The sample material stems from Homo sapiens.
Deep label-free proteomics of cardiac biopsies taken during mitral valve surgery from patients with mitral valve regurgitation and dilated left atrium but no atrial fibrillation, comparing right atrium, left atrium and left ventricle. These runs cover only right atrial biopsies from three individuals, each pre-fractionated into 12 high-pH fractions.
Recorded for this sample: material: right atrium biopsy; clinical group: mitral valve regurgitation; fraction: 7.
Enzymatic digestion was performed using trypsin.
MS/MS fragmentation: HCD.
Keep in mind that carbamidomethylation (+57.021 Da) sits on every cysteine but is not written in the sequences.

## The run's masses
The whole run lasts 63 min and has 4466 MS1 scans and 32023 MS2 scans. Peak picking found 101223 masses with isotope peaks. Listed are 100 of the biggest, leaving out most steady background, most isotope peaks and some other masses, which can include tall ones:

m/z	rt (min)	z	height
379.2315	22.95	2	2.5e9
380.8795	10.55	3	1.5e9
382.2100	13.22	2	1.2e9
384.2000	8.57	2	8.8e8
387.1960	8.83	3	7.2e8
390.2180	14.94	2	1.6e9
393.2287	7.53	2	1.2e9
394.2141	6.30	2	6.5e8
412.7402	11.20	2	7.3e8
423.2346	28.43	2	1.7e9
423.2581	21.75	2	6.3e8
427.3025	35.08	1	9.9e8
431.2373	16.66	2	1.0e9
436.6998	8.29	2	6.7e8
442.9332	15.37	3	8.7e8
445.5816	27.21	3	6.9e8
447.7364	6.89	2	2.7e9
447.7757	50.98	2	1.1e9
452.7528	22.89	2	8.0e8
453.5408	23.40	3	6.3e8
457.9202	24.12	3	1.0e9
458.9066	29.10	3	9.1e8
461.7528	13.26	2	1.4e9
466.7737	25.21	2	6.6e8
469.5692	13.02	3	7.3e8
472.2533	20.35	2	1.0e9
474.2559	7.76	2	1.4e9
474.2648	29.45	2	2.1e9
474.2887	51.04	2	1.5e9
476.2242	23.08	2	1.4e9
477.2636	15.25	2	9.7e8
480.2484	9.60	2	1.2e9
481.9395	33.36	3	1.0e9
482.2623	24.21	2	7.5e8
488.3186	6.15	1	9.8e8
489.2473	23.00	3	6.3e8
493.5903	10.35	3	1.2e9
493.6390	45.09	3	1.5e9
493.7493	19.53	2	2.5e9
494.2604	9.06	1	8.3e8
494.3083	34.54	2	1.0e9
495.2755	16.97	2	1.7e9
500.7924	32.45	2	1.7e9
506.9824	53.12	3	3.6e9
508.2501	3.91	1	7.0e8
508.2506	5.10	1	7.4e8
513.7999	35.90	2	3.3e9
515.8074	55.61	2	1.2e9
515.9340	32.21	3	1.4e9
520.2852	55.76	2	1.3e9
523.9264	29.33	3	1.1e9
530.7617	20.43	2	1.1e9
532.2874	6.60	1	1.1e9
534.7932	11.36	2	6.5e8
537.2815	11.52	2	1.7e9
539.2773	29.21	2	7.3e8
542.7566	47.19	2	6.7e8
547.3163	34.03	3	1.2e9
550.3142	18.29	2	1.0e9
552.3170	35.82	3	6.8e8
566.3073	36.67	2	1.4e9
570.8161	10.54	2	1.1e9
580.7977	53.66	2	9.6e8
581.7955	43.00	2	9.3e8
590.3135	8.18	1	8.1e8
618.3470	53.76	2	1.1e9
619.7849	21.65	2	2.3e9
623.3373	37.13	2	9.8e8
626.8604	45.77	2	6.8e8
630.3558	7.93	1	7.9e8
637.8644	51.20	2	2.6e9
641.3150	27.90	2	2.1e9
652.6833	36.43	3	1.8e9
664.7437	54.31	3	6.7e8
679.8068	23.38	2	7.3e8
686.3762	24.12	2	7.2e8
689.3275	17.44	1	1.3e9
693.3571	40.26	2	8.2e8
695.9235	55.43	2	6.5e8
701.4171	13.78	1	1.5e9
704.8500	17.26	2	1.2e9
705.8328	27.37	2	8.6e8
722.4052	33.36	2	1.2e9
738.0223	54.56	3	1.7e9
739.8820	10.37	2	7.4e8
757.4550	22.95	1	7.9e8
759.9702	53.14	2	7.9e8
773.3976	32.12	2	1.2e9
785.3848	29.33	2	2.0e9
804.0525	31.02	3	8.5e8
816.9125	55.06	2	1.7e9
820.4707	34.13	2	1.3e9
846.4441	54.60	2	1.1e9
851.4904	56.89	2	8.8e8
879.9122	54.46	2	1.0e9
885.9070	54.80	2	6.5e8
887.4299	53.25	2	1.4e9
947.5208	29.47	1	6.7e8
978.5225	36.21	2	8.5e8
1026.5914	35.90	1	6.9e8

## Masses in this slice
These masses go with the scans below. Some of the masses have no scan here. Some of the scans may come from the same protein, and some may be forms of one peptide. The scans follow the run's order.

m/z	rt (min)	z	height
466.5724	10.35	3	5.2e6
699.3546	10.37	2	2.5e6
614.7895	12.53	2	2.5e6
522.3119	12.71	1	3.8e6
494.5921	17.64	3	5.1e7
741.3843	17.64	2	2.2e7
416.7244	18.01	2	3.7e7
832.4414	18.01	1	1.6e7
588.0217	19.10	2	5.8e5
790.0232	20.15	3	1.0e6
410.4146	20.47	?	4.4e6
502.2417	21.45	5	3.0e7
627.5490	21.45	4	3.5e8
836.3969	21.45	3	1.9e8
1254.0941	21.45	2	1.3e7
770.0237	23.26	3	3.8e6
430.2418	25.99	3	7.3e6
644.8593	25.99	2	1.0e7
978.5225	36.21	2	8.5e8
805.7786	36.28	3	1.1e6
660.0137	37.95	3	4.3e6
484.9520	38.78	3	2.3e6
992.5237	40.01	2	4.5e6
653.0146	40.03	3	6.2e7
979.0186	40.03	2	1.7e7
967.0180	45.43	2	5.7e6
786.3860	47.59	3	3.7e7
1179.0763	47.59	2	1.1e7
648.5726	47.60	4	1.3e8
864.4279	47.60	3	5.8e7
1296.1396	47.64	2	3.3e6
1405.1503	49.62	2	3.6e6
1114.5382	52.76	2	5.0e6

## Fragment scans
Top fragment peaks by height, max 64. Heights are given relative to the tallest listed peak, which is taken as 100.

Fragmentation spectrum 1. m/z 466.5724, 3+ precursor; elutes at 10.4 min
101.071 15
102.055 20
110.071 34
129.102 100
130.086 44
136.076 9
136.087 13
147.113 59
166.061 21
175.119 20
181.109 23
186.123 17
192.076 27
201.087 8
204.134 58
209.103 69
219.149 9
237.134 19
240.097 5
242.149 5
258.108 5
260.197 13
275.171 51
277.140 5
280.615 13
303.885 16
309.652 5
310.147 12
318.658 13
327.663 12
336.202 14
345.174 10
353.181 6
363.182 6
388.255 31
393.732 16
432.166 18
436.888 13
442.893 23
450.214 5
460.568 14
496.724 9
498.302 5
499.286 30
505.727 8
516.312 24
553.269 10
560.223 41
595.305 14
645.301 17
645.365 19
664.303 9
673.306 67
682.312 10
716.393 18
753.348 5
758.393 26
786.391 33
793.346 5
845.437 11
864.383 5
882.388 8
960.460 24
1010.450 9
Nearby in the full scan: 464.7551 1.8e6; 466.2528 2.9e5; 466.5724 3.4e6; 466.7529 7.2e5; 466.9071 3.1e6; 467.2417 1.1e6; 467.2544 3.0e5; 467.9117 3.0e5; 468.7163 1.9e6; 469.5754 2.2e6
Labelled peaks: y1 = 147.113 | y2 = 204.134 | y3 = 275.171 | y4 = 388.255 | y5 = 516.312 | y7 = 716.393 | y8 = 845.437 | y9 = 960.460 | y11++ = 595.305 | y12+++ = 442.893 | b2 = 209.103 | b3 = 310.147 | b5 = 553.269 | b5++ = 277.140 | b6 = 682.312 | b7 = 753.348 | b8 = 882.388 | b9 = 1010.450 | b9++ = 505.727 | y1-H2O = 129.102 | y1-NH3 = 130.086 | y2-H2O = 186.123 | y5-NH3 = 499.286 | b6-H2O = 664.303 | b8-H2O = 864.383 | b9-H2O++ = 496.724 | a2 = 181.109 | precursor-H2O+++ = 460.568 | int. EA = 201.087 | int. EQ-H2O = 240.097 | int. QL = 242.149 | int. EQ = 258.108 | int. TKD = 345.174 | Imm-Q = 101.071 | Imm-E = 102.055 | Imm-H = 110.071
Suggested sequence: AHTKDEAEQLAGK - very strong, 99%

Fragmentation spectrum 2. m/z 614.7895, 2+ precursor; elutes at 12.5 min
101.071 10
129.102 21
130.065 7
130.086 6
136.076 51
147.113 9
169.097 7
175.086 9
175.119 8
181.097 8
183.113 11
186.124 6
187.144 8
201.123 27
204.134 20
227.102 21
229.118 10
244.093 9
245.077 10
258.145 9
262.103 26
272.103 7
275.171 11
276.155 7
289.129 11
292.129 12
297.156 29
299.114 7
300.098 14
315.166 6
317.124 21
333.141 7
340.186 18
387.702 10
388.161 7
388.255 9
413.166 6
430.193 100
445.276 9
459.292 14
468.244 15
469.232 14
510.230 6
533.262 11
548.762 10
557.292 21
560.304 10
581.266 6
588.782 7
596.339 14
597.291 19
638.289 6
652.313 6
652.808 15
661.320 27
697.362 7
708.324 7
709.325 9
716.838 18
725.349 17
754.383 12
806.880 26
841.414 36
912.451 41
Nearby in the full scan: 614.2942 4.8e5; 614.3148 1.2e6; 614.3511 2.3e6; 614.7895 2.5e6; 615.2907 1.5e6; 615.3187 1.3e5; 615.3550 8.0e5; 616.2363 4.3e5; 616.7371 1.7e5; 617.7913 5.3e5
Labelled peaks: y1 = 147.113 | y2 = 204.134 | y4 = 445.276 | y5 = 560.304 | y6 = 697.362 | y7 = 754.383 | y8 = 841.414 | y9 = 912.451 | b2 = 317.124 | b3 = 388.161 | y1-H2O = 129.102 | y1-NH3 = 130.086 | y2-H2O = 186.124 | y3-NH3 = 315.166 | y10-H2O++ = 548.762 | b2-H2O = 299.114 | b2-NH3 = 300.098 | a2 = 289.129 | Imm-Q = 101.071
Suggested sequence: NW(+15.99)ASGHDLQGK - moderate, 75%; other - very weak, 25%

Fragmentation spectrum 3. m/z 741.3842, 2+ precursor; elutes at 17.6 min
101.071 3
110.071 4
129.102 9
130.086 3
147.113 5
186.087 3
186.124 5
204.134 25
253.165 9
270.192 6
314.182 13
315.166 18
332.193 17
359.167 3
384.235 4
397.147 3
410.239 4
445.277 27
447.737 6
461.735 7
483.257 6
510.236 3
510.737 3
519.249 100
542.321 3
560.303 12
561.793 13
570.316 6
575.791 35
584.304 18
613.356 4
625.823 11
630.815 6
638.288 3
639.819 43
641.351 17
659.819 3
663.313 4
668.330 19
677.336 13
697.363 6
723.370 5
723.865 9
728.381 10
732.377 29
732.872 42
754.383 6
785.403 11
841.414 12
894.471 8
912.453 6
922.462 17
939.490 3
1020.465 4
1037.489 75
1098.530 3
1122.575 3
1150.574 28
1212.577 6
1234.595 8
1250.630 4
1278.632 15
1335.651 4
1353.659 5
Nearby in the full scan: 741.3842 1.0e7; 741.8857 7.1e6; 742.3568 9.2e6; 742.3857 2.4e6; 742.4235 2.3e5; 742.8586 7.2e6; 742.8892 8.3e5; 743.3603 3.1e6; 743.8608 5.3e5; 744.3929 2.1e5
Labelled peaks: y1 = 147.113 | y2 = 204.134 | y3 = 332.193 | y4 = 445.277 | y5 = 560.303 | y6 = 697.363 | y7 = 754.383 | y8 = 841.414 | y9 = 912.453 | y10 = 1098.530 | y11 = 1212.577 | b2 = 270.192 | b3 = 384.235 | b4 = 570.316 | b5 = 641.351 | b6 = 728.381 | b7 = 785.403 | b8 = 922.462 | b8++ = 461.735 | b9 = 1037.489 | b9++ = 519.249 | b10 = 1150.574 | b10++ = 575.791 | b11 = 1278.632 | b11++ = 639.819 | b12 = 1335.651 | b12++ = 668.330 | y1-H2O = 129.102 | y1-NH3 = 130.086 | y2-H2O = 186.124 | y3-H2O = 314.182 | y3-NH3 = 315.166 | b2-NH3 = 253.165 | b9-NH3 = 1020.465 | b9-NH3++ = 510.737 | b11-H2O++ = 630.815 | b12-NH3++ = 659.819 | a4 = 542.321 | a5 = 613.356 | a8 = 894.471 | a10 = 1122.575 | a11 = 1250.630 | precursor-H2O++ = 732.377 | precursor-NH3++ = 732.872 | int. QG = 186.087 | int. SGHD = 397.147 | Imm-Q = 101.071 | Imm-H = 110.071
Suggested sequence: LRNWASGHDLQGK - very strong, 99%

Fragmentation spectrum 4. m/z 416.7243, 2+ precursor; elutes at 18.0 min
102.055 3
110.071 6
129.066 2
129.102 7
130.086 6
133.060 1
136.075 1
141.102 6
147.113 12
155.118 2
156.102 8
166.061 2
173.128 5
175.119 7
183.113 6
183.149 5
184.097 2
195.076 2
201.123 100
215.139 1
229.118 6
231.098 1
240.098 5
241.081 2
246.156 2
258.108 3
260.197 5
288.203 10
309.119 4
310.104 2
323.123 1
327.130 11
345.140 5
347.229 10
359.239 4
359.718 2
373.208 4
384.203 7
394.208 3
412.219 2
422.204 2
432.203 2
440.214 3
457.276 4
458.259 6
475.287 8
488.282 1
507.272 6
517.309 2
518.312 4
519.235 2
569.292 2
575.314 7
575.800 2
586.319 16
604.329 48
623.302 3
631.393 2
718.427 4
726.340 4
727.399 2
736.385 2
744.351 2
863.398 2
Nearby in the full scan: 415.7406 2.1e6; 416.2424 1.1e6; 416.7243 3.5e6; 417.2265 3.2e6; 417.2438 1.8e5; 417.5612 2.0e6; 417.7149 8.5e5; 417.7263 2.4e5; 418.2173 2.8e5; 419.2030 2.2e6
Labelled peaks: y1 = 147.113 | y2 = 260.197 | y3 = 347.229 | y4 = 475.287 | y5 = 604.329 | b2 = 229.118 | y1-H2O = 129.102 | y1-NH3 = 130.086 | y4-H2O = 457.276 | y4-NH3 = 458.259 | y5-H2O = 586.319 | a2 = 201.123 | int. EQ-H2O = 240.098 | int. EQ = 258.108 | int. EQS-H2O = 327.130 | int. EQS = 345.140 | Imm-E = 102.055
Suggested sequence: DIEQSIK - strong, 90%

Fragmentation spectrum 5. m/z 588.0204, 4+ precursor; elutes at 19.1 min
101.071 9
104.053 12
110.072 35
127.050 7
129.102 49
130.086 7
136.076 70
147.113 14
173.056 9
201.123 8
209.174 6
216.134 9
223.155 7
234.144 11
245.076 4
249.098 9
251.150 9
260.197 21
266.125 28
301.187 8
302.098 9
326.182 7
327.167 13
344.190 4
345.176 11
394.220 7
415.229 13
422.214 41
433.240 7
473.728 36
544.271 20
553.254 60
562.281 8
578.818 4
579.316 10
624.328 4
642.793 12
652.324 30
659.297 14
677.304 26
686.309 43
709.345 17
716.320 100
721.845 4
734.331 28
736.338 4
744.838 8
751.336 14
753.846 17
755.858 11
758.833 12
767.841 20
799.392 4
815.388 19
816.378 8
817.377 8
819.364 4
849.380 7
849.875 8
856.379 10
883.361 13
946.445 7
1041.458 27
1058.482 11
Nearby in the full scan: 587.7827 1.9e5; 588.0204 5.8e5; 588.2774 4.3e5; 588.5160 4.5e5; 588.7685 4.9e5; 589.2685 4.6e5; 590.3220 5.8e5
Labelled peaks: y1 = 147.113 | y2 = 234.144 | y4 = 433.240 | y5 = 562.281 | y6 = 659.297 | y7 = 716.320 | y8 = 815.388 | y16++ = 849.380 | b2 = 266.125 | b4 = 422.214 | b5 = 553.254 | b6 = 652.324 | b7 = 709.345 | b8 = 856.379 | b10 = 1041.458 | b12++ = 642.793 | b13++ = 686.309 | b14++ = 767.841 | b15++ = 817.377 | y1-H2O = 129.102 | y1-NH3 = 130.086 | y2-H2O = 216.134 | y3-H2O = 344.190 | y3-NH3 = 345.176 | y4-H2O = 415.229 | y5-H2O = 544.271 | b2-NH3 = 249.098 | b13-H2O++ = 677.304 | b14-H2O++ = 758.833 | a4 = 394.220 | a6 = 624.328 | Imm-Q = 101.071 | Imm-M = 104.053 | Imm-H = 110.072 | Imm-Y = 136.076 | y16++ isotope = 849.875
Suggested sequence: HQGVMVGM(+15.99)GQKDSYVGD(-18.01)EAQSK - moderate, 65%; HQGVMVGM(+15.99)GQKDSYVGDEAQS(-18.01)K - very weak, 15%; other - very weak, 20%
These differ only in where the modification sits.

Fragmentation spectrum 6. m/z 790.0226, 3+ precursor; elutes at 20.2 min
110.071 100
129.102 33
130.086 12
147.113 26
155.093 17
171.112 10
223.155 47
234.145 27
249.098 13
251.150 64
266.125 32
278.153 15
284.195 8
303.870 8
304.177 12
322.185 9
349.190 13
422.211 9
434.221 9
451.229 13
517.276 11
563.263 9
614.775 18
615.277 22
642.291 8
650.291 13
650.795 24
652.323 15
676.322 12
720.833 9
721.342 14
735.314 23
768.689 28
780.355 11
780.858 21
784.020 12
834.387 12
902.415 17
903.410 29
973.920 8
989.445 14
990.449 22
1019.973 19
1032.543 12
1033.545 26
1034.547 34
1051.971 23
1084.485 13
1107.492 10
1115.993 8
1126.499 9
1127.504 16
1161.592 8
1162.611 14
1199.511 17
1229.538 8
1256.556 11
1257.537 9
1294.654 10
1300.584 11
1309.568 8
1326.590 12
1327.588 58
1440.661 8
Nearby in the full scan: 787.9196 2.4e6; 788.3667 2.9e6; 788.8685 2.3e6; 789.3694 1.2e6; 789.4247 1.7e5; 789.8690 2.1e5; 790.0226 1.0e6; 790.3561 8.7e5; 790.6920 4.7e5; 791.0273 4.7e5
Labelled peaks: y1 = 147.113 | y2 = 234.145 | y4 = 434.221 | y5 = 563.263 | y7 = 735.314 | y8 = 834.387 | y10 = 1084.485 | y11 = 1199.511 | y12 = 1327.588 | y18++ = 973.920 | y20++ = 1051.971 | y21++ = 1115.993 | b2 = 266.125 | b4 = 422.211 | b6 = 652.323 | b17++ = 903.410 | y1-H2O = 129.102 | y1-NH3 = 130.086 | y12-H2O = 1309.568 | y20-CH4SO++ = 1019.973 | y21-NH3++ = 1107.492 | b2-NH3 = 249.098 | precursor-CH4SO+++ = 768.689 | precursor-H2O+++ = 784.020 | Imm-H = 110.071
Suggested sequence: HQGVMVGM(+15.99)GQKDSYVGDEAQ(+0.98)SK - strong, 95%

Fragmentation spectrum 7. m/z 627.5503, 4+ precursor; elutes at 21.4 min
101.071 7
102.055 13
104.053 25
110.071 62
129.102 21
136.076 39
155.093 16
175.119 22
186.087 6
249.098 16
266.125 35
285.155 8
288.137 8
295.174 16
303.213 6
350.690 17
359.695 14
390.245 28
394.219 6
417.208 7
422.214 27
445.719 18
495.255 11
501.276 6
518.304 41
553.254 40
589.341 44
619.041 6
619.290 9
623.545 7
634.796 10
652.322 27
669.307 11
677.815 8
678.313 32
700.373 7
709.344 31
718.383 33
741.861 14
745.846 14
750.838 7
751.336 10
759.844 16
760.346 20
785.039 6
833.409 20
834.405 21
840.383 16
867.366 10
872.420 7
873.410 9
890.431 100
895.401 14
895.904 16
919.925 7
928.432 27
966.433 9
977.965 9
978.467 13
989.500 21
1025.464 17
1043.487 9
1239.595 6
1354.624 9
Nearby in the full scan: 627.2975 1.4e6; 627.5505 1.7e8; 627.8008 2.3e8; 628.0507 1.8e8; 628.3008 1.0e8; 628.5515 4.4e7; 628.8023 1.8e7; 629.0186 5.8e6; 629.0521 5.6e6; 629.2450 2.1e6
Relative to scan 6, this peptide measures about 139.13 Da heavier. The peaks in common include scan 6's b2, b4 and b6. Moved by the same mass, divided by the ion's charge: scan 6's y18++ to 1043.487 (y19++ here).
Labelled peaks: y1 = 175.119 | y2 = 303.213 | y3 = 390.245 | y4 = 518.304 | y5 = 589.341 | y5++ = 295.174 | y6 = 718.383 | y6++ = 359.695 | y7 = 833.409 | y7++ = 417.208 | y8 = 890.431 | y8++ = 445.719 | y9 = 989.500 | y9++ = 495.255 | y11 = 1239.595 | y12 = 1354.624 | y12++ = 677.815 | y13++ = 741.861 | y15++ = 834.405 | y17++ = 928.432 | y17+++ = 619.290 | y18++ = 977.965 | y19++ = 1043.487 | b2 = 266.125 | b4 = 422.214 | b5 = 553.254 | b6 = 652.322 | b7 = 709.344 | b8 = 840.383 | b10 = 1025.464 | b12++ = 634.796 | b13++ = 678.313 | b14++ = 759.844 | b17++ = 895.401 | y4-NH3 = 501.276 | y6-H2O = 700.373 | y6-H2O++ = 350.690 | y8-H2O = 872.420 | y8-NH3 = 873.410 | y17-NH3++ = 919.925 | b2-NH3 = 249.098 | b13-H2O++ = 669.307 | b14-H2O++ = 750.838 | b14-NH3++ = 751.336 | a4 = 394.219 | int. QG = 186.087 | int. QGV = 285.155 | int. GVM = 288.137 | Imm-Q = 101.071 | Imm-E = 102.055 | Imm-M = 104.053 | Imm-H = 110.071 | Imm-Y = 136.076 | b14++ isotope = 760.346 | b17++ isotope = 895.904 | y18++ isotope = 978.467
Suggested sequence: HQGVMVGMGQKDSYVGDEAQSKR - very strong, 99%

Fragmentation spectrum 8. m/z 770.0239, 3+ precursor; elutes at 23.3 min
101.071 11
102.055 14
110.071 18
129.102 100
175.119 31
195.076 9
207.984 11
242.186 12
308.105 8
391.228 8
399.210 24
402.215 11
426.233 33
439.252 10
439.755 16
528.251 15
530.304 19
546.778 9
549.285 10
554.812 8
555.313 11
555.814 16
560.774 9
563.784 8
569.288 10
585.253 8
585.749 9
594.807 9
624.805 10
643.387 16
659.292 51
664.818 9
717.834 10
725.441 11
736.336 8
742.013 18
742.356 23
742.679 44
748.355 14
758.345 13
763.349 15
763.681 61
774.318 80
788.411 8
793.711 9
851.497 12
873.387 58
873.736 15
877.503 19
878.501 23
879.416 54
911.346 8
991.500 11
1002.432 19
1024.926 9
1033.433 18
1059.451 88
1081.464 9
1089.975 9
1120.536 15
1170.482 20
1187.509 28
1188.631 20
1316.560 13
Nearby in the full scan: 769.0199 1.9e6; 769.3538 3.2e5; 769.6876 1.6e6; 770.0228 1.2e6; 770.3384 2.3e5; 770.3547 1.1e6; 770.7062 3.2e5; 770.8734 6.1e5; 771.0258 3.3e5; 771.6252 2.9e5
Labelled peaks: y1 = 175.119 | y3 = 399.210 | y4 = 528.251 | y5 = 659.292 | y6 = 774.318 | y7 = 873.387 | y8 = 1002.432 | y9 = 1059.451 | y10 = 1187.509 | y11 = 1316.560 | y17++ = 1033.433 | y18++ = 1089.975 | b2 = 242.186 | b3 = 402.215 | b4 = 549.285 | b8 = 991.500 | b9 = 1120.536 | b9++ = 560.774 | b10++ = 624.805 | b12++ = 717.834 | y10-NH3 = 1170.482 | y10-H2O++ = 585.253 | y10-NH3++ = 585.749 | y17-NH3++ = 1024.926 | y18-NH3++ = 1081.464 | b6-H2O = 788.411 | precursor-H2O+++ = 763.681 | int. CF = 308.105 | Imm-Q = 101.071 | Imm-E = 102.055 | Imm-H = 110.071
Suggested sequence: KLCFKENAEQGEVDMESHR as its M+1 isotope - very strong, 99%

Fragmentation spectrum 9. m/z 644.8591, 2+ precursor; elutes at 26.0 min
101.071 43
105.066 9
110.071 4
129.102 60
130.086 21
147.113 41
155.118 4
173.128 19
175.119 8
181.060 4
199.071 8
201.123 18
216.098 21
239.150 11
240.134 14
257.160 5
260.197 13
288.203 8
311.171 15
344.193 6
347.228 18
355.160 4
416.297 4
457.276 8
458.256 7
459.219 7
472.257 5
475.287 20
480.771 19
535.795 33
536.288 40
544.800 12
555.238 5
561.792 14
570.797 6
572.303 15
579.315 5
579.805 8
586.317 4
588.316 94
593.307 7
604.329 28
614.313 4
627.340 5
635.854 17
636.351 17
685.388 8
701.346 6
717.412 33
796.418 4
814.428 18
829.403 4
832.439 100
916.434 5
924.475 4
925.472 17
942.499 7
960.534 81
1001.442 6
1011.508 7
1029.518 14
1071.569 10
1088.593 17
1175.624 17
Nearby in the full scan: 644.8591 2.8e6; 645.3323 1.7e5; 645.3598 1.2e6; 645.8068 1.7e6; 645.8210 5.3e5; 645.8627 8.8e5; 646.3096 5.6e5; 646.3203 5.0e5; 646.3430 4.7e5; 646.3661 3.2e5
Against scan 4, this peptide measures about 456.27 Da heavier. The peaks in common include scan 4's y1, y2, y3, y4 and y5. Shifted by that mass: that scan's b2 to 685.388 (b6 here).
Labelled peaks: y1 = 147.113 | y2 = 260.197 | y3 = 347.228 | y4 = 475.287 | y5 = 604.329 | y6 = 717.412 | y7 = 832.439 | y8 = 960.534 | y8++ = 480.771 | y9 = 1088.593 | y9++ = 544.800 | y10 = 1175.624 | y10++ = 588.316 | b2 = 201.123 | b4 = 457.276 | b5 = 572.303 | b6 = 685.388 | b7 = 814.428 | b9 = 1029.518 | y1-H2O = 129.102 | y1-NH3 = 130.086 | y4-NH3 = 458.256 | y5-H2O = 586.317 | y8-NH3++ = 472.257 | y9-NH3 = 1071.569 | y9-H2O++ = 535.795 | y9-NH3++ = 536.288 | y10-H2O++ = 579.315 | y10-NH3++ = 579.805 | b3-H2O = 311.171 | b7-H2O = 796.418 | b8-H2O = 924.475 | b9-H2O = 1011.508 | a2 = 173.128 | precursor-H2O++ = 635.854 | precursor-NH3++ = 636.351 | int. SQ = 216.098 | int. QK = 257.160 | int. SQK = 344.193 | int. SQKD = 459.219 | Imm-Q = 101.071
Suggested sequence: ISQKDIEQSIK - very strong, 99%

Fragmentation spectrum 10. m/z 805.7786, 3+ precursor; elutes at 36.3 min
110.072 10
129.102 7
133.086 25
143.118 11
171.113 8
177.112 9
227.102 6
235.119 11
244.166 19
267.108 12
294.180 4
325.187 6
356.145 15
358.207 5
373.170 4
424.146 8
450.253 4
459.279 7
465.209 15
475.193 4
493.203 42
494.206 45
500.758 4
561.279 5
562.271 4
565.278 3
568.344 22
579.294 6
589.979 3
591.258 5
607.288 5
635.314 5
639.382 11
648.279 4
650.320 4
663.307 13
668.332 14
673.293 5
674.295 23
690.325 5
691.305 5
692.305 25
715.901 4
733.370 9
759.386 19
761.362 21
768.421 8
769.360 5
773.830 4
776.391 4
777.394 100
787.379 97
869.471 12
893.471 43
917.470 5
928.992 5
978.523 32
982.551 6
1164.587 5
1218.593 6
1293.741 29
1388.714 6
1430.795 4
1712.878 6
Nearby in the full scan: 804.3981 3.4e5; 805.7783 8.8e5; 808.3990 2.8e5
Labelled peaks: -
Suggested sequence: unknown

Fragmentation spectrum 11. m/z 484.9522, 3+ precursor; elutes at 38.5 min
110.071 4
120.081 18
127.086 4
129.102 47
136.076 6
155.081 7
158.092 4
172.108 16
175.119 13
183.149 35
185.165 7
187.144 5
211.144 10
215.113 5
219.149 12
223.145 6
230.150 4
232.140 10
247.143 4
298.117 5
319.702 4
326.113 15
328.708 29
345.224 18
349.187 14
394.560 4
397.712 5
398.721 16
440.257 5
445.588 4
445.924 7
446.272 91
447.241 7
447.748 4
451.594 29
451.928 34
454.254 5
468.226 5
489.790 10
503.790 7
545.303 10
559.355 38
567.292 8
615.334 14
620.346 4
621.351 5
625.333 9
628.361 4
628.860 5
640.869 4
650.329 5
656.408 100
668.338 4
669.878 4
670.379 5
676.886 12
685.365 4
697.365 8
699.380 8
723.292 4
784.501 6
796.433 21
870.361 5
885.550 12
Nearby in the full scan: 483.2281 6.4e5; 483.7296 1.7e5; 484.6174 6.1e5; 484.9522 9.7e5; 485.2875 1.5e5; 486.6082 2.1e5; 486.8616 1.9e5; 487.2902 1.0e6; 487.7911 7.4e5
Labelled peaks: y4 = 446.272 | y5 = 559.355 | y7 = 784.501 | y11++ = 620.346 | y12++ = 676.886 | y12+++ = 451.594 | b6 = 668.338 | b9++ = 503.790 | y1-H2O = 129.102 | b6-H2O = 650.329 | a2 = 185.165 | y12+++ isotope = 451.928
Suggested sequence: VLCTPPPKIKNGK as its M+1 isotope - very weak, 20%; IWKVGDLRVPGGR - very weak, 5%; other - moderate, 75%
Different peptides fit this precursor.

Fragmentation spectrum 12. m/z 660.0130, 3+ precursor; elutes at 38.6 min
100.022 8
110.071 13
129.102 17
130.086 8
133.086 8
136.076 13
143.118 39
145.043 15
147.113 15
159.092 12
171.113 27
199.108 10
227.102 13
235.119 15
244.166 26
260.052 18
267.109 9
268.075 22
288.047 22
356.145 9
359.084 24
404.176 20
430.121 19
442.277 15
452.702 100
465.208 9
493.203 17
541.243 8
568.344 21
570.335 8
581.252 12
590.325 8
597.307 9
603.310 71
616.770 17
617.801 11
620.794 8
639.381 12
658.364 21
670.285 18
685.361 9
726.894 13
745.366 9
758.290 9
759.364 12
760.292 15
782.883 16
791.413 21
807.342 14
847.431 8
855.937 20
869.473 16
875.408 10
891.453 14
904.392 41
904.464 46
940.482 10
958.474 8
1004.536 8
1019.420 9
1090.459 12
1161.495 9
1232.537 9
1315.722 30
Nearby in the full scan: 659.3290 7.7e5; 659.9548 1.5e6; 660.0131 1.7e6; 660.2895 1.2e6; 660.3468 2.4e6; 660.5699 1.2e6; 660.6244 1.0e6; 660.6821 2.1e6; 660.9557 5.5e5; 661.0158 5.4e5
Labelled peaks: y1 = 147.113 | y2 = 244.166 | y5 = 568.344 | y6 = 639.381 | y8 = 891.453 | y9 = 1004.536 | y12 = 1315.722 | y12++ = 658.364 | y13++ = 726.894 | y14++ = 791.413 | y15++ = 855.937 | y16++ = 904.464 | y16+++ = 603.310 | b2 = 171.113 | y1-H2O = 129.102 | y1-NH3 = 130.086 | y15-NH3++ = 847.431 | b14-H2O++ = 745.366 | a2 = 143.118 | int. PEE = 356.145 | int. EHPT = 465.208 | int. PEEH = 493.203 | Imm-H = 110.071
Suggested sequence: VAPEEHPTLLTEAPLNPK and a sodium ion in place of a proton (+21.982 Da), position not fixed by the fragments - strong, 90%

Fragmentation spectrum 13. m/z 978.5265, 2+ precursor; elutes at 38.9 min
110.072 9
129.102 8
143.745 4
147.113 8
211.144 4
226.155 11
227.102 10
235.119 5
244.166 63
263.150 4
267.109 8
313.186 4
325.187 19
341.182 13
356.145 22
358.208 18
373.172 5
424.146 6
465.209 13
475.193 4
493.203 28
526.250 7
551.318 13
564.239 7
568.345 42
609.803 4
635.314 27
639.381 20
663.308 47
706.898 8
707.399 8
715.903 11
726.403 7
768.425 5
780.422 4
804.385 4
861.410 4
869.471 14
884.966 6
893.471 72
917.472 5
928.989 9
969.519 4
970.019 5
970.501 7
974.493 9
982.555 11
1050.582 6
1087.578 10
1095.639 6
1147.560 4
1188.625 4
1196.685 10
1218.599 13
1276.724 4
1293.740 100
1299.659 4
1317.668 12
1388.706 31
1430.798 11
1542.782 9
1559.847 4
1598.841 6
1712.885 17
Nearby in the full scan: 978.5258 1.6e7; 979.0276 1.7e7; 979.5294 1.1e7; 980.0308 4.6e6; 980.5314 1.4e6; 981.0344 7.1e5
Relative to scan 12, this peptide measures about 21.98 Da lighter. Recurring here: that scan's y1, y2, y5 and y6. Moved by the same mass, divided by the ion's charge: scan 12's y8 to 869.471, y9 to 982.555, y12 to 1293.740, y13++ to 715.903, y14++ to 780.422.
Labelled peaks: y1 = 147.113 | y2 = 244.166 | y3 = 358.208 | y5 = 568.345 | y6 = 639.381 | y7 = 768.425 | y8 = 869.471 | y9 = 982.555 | y10 = 1095.639 | y11 = 1196.685 | y12 = 1293.740 | y13 = 1430.798 | y13++ = 715.903 | y14 = 1559.847 | y14++ = 780.422 | y16++ = 893.471 | y17++ = 928.989 | b5 = 526.250 | b6 = 663.308 | b8 = 861.410 | b9 = 974.493 | b10 = 1087.578 | b11 = 1188.625 | b12 = 1317.668 | b13 = 1388.706 | b15 = 1598.841 | b16 = 1712.885 | y1-H2O = 129.102 | y2-H2O = 226.155 | y3-NH3 = 341.182 | y5-NH3 = 551.318 | y12-NH3 = 1276.724 | y13-H2O++ = 706.898 | y16-NH3++ = 884.966 | b12-H2O = 1299.659 | a6 = 635.314 | precursor-H2O++ = 969.519 | precursor-NH3++ = 970.019 | int. PL = 211.144 | int. PE = 227.102 | int. HP = 235.119 | int. EH = 267.109 | int. PLN = 325.187 | int. PEE = 356.145 | int. EHPT = 465.209 | int. PEEH = 493.203 | Imm-H = 110.072 | y13-H2O++ isotope = 707.399
Suggested sequence: VAPEEHPTLLTEAPLNPK - very strong, 99%

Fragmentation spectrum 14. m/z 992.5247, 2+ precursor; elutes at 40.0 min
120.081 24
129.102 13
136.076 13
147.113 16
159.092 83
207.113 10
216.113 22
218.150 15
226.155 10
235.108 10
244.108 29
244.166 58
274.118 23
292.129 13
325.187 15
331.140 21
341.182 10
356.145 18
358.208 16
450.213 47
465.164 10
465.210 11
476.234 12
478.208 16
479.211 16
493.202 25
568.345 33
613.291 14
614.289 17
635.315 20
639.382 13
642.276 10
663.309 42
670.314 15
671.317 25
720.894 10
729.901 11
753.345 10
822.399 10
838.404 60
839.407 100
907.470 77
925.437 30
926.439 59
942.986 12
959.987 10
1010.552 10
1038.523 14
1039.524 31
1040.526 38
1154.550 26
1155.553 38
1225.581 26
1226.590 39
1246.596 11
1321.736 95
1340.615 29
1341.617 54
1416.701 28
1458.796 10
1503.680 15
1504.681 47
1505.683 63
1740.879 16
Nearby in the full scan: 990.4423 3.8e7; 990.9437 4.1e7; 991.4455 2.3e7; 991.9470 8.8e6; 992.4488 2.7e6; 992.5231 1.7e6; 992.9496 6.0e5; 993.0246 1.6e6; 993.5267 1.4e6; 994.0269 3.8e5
Compared with scan 13, the neutral mass is about 28.00 Da heavier. The peaks in common include scan 13's b6, y1, y2, y3, y5 and y6. Shifted by that mass: scan 13's b13 to 1416.701, b16 to 1740.879, y9 to 1010.552, y12 to 1321.736, y13 to 1458.796.
Labelled peaks: y1 = 147.113 | y2 = 244.166 | y3 = 358.208 | y5 = 568.345 | y6 = 639.382 | y9 = 1010.552 | y12 = 1321.736 | y13 = 1458.796 | y13++ = 729.901 | y16++ = 907.470 | y17++ = 942.986 | b6 = 663.309 | b13 = 1416.701 | b16 = 1740.879 | y1-H2O = 129.102 | y2-H2O = 226.155 | y3-NH3 = 341.182 | y13-H2O++ = 720.894 | a6 = 635.315 | int. PLN = 325.187 | int. PEE = 356.145 | int. EHPT = 465.210 | int. PEEH = 493.202
Suggested sequence: VAPEEHPTLLT(+27.99)EAPLNPK - moderate, 80%; VAPEEHPT(+27.99)LLTEAPLNPK - very weak, 5%; other - very weak, 15%
These differ only in where the modification sits.

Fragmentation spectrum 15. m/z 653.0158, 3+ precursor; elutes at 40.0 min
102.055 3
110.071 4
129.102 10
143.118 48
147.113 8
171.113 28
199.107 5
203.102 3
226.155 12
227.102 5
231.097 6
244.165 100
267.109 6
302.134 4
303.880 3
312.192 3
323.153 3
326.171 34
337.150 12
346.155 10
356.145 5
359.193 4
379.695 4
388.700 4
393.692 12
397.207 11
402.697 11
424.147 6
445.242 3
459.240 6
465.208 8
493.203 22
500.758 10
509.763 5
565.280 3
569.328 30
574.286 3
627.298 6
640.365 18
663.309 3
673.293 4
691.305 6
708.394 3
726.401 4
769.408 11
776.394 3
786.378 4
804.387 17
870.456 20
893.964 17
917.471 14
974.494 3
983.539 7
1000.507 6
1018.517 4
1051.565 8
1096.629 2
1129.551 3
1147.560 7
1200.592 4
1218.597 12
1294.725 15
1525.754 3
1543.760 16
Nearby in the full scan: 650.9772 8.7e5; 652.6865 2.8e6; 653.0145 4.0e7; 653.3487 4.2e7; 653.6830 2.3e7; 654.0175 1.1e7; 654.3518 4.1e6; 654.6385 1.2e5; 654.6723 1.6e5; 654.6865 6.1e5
Relative to scan 13, this peptide measures about 0.99 Da heavier. The peaks in common include scan 13's b6, b9, y1 and y2. Moved by the same mass: that scan's y3 to 359.193, y5 to 569.328, y6 to 640.365, y7 to 769.408, y8 to 870.456.
Labelled peaks: y1 = 147.113 | y2 = 244.165 | y3 = 359.193 | y5 = 569.328 | y6 = 640.365 | y7 = 769.408 | y8 = 870.456 | y9 = 983.539 | y10 = 1096.629 | y12 = 1294.725 | y16++ = 893.964 | b2 = 171.113 | b4 = 397.207 | b6 = 663.309 | b9 = 974.494 | y1-H2O = 129.102 | y2-H2O = 226.155 | b6-H2O++ = 323.153 | a2 = 143.118 | int. PT = 199.107 | int. TE-CO = 203.102 | int. PE = 227.102 | int. TE = 231.097 | int. EH = 267.109 | int. TEA = 302.134 | int. PTL = 312.192 | int. PLN(+0.98) = 326.171 | int. PEE = 356.145 | int. EHPT = 465.208 | int. PEEH = 493.203 | int. PEEHPT = 691.305 | Imm-E = 102.055 | Imm-H = 110.071
Suggested sequence: VAPEEHPTLLTEAPLN(+0.98)PK - very strong, 99%

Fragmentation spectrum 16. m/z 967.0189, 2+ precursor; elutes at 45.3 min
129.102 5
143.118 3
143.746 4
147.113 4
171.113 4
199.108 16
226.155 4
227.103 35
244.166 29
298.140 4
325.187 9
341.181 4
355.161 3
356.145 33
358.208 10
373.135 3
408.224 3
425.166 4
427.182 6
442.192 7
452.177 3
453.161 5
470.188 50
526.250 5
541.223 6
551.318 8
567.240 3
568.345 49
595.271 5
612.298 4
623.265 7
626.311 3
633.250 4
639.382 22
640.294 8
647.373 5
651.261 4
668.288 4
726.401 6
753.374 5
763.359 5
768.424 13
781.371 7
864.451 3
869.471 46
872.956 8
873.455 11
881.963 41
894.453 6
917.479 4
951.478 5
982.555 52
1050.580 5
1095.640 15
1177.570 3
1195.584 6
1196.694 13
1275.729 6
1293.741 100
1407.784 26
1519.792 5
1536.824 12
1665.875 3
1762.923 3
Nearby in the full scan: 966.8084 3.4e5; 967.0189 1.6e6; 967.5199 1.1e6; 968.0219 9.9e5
Labelled peaks: y1 = 147.113 | y10 = 1293.741 | y10++ = 647.373 | y11 = 1407.784 | y12 = 1536.824 | b5 = 526.250 | b6 = 640.294 | b7 = 753.374 | y1-H2O = 129.102 | y10-H2O = 1275.729 | y12-NH3 = 1519.792 | b6-NH3 = 623.265 | a6 = 612.298
Suggested sequence: (-17.03)-QTALENLLAHWQRLEK - weak, 60%; other - weak, 40%

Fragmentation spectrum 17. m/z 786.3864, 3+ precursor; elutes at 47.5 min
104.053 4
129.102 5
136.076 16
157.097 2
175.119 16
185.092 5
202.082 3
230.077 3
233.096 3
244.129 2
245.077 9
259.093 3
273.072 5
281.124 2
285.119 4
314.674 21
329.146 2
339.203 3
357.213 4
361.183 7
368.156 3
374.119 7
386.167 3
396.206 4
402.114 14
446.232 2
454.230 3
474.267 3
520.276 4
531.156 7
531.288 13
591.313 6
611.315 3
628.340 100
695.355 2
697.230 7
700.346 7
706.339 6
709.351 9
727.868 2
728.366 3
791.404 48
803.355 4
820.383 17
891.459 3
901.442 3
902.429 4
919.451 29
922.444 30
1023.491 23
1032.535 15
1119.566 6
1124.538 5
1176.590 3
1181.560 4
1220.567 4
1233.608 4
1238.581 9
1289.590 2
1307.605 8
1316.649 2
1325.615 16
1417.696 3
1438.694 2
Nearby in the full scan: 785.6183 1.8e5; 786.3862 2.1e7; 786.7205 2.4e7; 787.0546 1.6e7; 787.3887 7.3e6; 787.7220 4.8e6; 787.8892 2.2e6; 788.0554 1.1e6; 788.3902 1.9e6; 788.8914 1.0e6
Labelled peaks: y1 = 175.119 | y3 = 361.183 | y4 = 474.267 | y5 = 531.288 | y6 = 628.340 | y6++ = 314.674 | y7 = 791.404 | y7++ = 396.206 | y8 = 922.444 | y9 = 1023.491 | y10 = 1124.538 | y11 = 1181.560 | y12 = 1238.581 | y13 = 1325.615 | y14 = 1438.694 | b2 = 244.129 | b3 = 357.213 | b4 = 520.276 | b5 = 591.313 | b6 = 706.339 | b7 = 820.383 | b8 = 919.451 | b9 = 1032.535 | b10 = 1119.566 | b11 = 1176.590 | b12 = 1233.608 | y6-NH3 = 611.315 | y12-H2O = 1220.567 | y13-H2O = 1307.605 | b3-H2O = 339.203 | b7-NH3 = 803.355 | b8-H2O = 901.442 | b8-NH3 = 902.429 | b13-H2O = 1316.649 | b14-H2O = 1417.696 | b14-H2O++ = 709.351 | a8 = 891.459 | int. SGG = 202.082 | int. N(+0.98)N = 230.077 | int. TM = 233.096 | int. N(+0.98)NV = 329.146 | int. PGIAD = 454.230 | Imm-M = 104.053 | Imm-Y = 136.076
Suggested sequence: KDLYAN(+0.98)NVLSGGTTMYPGIADR - strong, 95%; KDLYANN(+0.98)VLSGGTTMYPGIADR - very weak, 5%
These differ only in where the modification sits.

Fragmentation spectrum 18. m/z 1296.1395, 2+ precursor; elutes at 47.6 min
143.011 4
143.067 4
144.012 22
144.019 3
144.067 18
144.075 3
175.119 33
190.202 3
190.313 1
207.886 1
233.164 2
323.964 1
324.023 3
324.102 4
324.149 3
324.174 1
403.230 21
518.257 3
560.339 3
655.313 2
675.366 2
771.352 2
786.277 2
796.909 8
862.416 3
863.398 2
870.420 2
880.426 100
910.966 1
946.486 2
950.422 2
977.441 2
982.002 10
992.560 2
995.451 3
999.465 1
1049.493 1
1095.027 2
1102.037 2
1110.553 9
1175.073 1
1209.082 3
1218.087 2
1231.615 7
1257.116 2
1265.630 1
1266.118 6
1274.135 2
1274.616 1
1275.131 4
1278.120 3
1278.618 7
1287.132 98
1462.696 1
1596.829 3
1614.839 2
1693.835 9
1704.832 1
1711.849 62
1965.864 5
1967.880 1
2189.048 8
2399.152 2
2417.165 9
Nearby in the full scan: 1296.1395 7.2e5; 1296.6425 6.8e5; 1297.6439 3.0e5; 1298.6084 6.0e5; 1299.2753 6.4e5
Labelled peaks: y1 = 175.119 | y3 = 403.230 | y4 = 518.257 | y5 = 655.313 | y7 = 880.426 | y8 = 995.451 | y13++ = 796.909 | y15++ = 910.966 | y16++ = 946.486 | y17++ = 982.002 | y19++ = 1110.553 | y20++ = 1175.073 | y21++ = 1231.615 | b7 = 771.352 | b8 = 870.420 | b9 = 999.465 | b14 = 1596.829 | b15 = 1711.849 | b19 = 2189.048 | b19++ = 1095.027 | b21 = 2417.165 | b21++ = 1209.082 | y7-H2O = 862.416 | y7-NH3 = 863.398 | y8-H2O = 977.441 | y12-NH3 = 1462.696 | y14-NH3 = 1704.832 | y19-NH3++ = 1102.037 | b15-H2O = 1693.835 | b21-H2O = 2399.152 | precursor-H2O++ = 1287.132
Suggested sequence: EIEQEAAVELSQLRDPQHDLDR - very strong, 99%

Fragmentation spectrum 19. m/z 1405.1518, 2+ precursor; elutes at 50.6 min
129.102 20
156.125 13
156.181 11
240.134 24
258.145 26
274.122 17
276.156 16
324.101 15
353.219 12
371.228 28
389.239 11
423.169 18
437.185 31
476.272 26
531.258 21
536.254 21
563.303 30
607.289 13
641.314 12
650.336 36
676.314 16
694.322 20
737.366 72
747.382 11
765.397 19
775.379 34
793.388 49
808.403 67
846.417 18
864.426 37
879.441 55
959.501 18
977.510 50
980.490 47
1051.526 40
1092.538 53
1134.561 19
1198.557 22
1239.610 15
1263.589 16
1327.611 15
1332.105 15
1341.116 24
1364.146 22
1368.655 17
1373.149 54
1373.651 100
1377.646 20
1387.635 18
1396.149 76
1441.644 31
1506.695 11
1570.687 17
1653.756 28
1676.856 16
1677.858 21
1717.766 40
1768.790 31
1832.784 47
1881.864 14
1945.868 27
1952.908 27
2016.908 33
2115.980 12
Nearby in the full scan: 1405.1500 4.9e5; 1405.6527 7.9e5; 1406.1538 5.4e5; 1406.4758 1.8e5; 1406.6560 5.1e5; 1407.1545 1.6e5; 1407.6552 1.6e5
Labelled peaks: y2 = 276.156 | y3 = 389.239 | y4 = 476.272 | y5 = 563.303 | y6 = 650.336 | y7 = 737.366 | y8 = 808.403 | y9 = 879.441 | y10 = 980.490 | y11 = 1051.526 | y12 = 1198.557 | y13 = 1327.611 | y14 = 1441.644 | y15 = 1570.687 | y16 = 1717.766 | y17 = 1832.784 | y18 = 1945.868 | y19 = 2016.908 | y20 = 2115.980 | b2 = 258.145 | b3 = 371.228 | b4 = 531.258 | b5 = 694.322 | b6 = 793.388 | b7 = 864.426 | b8 = 977.510 | b9 = 1092.538 | b10 = 1239.610 | b11 = 1368.655 | b24++ = 1332.105 | y1-H2O = 129.102 | y12-CH4SO = 1134.561 | y14-CH4SO = 1377.646 | y15-CH4SO = 1506.695 | y16-CH4SO = 1653.756 | y17-CH4SO = 1768.790 | y18-CH4SO = 1881.864 | y19-CH4SO = 1952.908 | b2-H2O = 240.134 | b3-H2O = 353.219 | b5-H2O = 676.314 | b6-H2O = 775.379 | b7-H2O = 846.417 | b8-H2O = 959.501 | a6 = 765.397 | precursor-CH4SO++ = 1373.149 | precursor-H2O++ = 1396.149 | int. LC = 274.122 | int. CY = 324.101 | int. CYV = 423.169 | int. LCY = 437.185 | int. LCYV = 536.254 | precursor-CH4SO++ isotope = 1373.651
Suggested sequence: EKLCYVALDFENEM(+15.99)ATAASSSSLEK - very strong, 99%

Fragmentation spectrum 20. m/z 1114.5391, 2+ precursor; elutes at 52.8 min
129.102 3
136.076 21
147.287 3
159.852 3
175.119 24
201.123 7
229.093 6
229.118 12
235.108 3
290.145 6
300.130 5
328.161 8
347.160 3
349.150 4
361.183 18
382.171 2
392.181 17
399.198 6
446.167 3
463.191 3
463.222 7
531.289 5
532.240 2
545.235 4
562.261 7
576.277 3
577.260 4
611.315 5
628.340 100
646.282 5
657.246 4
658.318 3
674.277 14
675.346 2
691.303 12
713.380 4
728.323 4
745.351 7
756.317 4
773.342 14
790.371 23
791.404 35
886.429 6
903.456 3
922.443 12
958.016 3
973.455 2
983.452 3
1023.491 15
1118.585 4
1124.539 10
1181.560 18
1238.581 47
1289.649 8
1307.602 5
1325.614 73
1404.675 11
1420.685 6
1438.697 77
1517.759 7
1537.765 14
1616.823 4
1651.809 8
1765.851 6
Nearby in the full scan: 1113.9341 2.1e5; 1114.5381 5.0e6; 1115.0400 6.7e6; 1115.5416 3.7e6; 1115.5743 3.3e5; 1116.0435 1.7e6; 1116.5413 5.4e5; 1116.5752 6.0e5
Relative to scan 17, the neutral mass is about 129.07 Da lighter. Shared peaks include scan 17's y7, y8, y9, y10, y11, y12, y13 and y14. Moved by the same mass: scan 17's b6 to 577.260 (b5 here), b7 to 691.303 (b6 here), b8 to 790.371 (b7 here), b9 to 903.456 (b8 here).
Labelled peaks: y1 = 175.119 | y2 = 290.145 | y3 = 361.183 | y5 = 531.289 | y6 = 628.340 | y7 = 791.404 | y8 = 922.443 | y9 = 1023.491 | y10 = 1124.539 | y11 = 1181.560 | y12 = 1238.581 | y13 = 1325.614 | y14 = 1438.697 | y15 = 1537.765 | y16 = 1651.809 | y17 = 1765.851 | b2 = 229.118 | b3 = 392.181 | b4 = 463.222 | b5 = 577.260 | b6 = 691.303 | b7 = 790.371 | b8 = 903.456 | y6-NH3 = 611.315 | y13-H2O = 1307.602 | y14-H2O = 1420.685 | b6-NH3 = 674.277 | b7-NH3 = 773.342 | b8-NH3 = 886.429 | b9-NH3 = 973.455 | a2 = 201.123 | int. NN = 229.093 | int. YA = 235.108 | int. ANN = 300.130 | int. NNV = 328.161 | int. YAN = 349.150 | int. ANNV = 399.198 | int. YANN = 463.191 | Imm-Y = 136.076
Suggested sequence: DLYANNVLSGGTTMYPGIADR - very strong, 99%

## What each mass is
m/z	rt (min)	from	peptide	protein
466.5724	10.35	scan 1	AHTKDEAEQLAGK	SYNE1
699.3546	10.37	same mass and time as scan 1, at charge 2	AHTKDEAEQLAGK	SYNE1
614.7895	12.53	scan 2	NW(+15.99)ASGHDLQGK (uncertain)	NDUFA7, if the peptide is right
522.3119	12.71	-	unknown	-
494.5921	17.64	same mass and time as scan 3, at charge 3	LRNWASGHDLQGK	NDUFA7
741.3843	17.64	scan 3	LRNWASGHDLQGK	NDUFA7
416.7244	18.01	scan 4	DIEQSIK	ANXA4
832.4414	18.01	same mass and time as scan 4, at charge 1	DIEQSIK	ANXA4
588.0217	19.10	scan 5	HQGVMVGM(+15.99)GQKDSYVGD(-18.01)EAQSK (site uncertain)	ACTA2 (or a close relative)
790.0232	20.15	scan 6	HQGVMVGM(+15.99)GQKDSYVGDEAQ(+0.98)SK	ACTA2 (or a close relative)
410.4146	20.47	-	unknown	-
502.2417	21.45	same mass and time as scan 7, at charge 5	HQGVMVGMGQKDSYVGDEAQSKR	ACTA2 (or a close relative)
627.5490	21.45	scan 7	HQGVMVGMGQKDSYVGDEAQSKR	ACTA2 (or a close relative)
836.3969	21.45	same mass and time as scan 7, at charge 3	HQGVMVGMGQKDSYVGDEAQSKR	ACTA2 (or a close relative)
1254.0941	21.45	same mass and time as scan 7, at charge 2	HQGVMVGMGQKDSYVGDEAQSKR	ACTA2 (or a close relative)
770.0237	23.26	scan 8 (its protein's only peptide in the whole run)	KLCFKENAEQGEVDMESHR as its M+1 isotope	CD99 (rests on one peptide)
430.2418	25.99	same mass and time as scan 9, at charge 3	ISQKDIEQSIK	ANXA4
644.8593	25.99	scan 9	ISQKDIEQSIK	ANXA4
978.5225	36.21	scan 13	VAPEEHPTLLTEAPLNPK	ACTA2 (or a close relative)
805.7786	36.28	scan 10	unknown	-
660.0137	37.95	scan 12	VAPEEHPTLLTEAPLNPK, carrying a sodium ion in place of a proton (+21.982 Da) at an undetermined site	ACTA2 (or a close relative)
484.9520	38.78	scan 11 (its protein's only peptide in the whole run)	VLCTPPPKIKNGK as its M+1 isotope (only a guess)	CD46, if the peptide is right (rests on one peptide)
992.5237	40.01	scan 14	VAPEEHPTLLT(+27.99)EAPLNPK (site uncertain)	ACTA2 (or a close relative)
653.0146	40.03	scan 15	VAPEEHPTLLTEAPLN(+0.98)PK	ACTA2 (or a close relative)
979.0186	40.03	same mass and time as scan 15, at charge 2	VAPEEHPTLLTEAPLN(+0.98)PK	ACTA2 (or a close relative)
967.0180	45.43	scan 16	(-17.03)-QTALENLLAHWQRLEK (uncertain)	SYNE1, if the peptide is right
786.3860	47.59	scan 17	KDLYAN(+0.98)NVLSGGTTMYPGIADR (site uncertain)	ACTA2 (or a close relative)
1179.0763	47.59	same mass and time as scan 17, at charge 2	KDLYAN(+0.98)NVLSGGTTMYPGIADR (site uncertain)	ACTA2 (or a close relative)
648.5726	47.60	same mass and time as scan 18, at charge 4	EIEQEAAVELSQLRDPQHDLDR	UQCRFS1
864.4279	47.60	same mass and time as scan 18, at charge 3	EIEQEAAVELSQLRDPQHDLDR	UQCRFS1
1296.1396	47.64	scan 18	EIEQEAAVELSQLRDPQHDLDR	UQCRFS1
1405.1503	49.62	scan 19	EKLCYVALDFENEM(+15.99)ATAASSSSLEK	ACTA2 (or a close relative)
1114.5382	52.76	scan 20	DLYANNVLSGGTTMYPGIADR	ACTA2 (or a close relative)

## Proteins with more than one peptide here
- Scans 4 and 9: 2 peptides of Annexin A4 (ANXA4, P09525). These scans cover residues 215-225 of its 319 residues.
- Scans 5, 6, 7, 12, 13, 14, 15, 17, 19 and 20: 6 peptides of Actin, aortic smooth muscle (ACTA2, P62736). These scans cover residues 42-64, 98-115, 216-240 and 293-314 of its 377 residues. Each could also come from a close relative.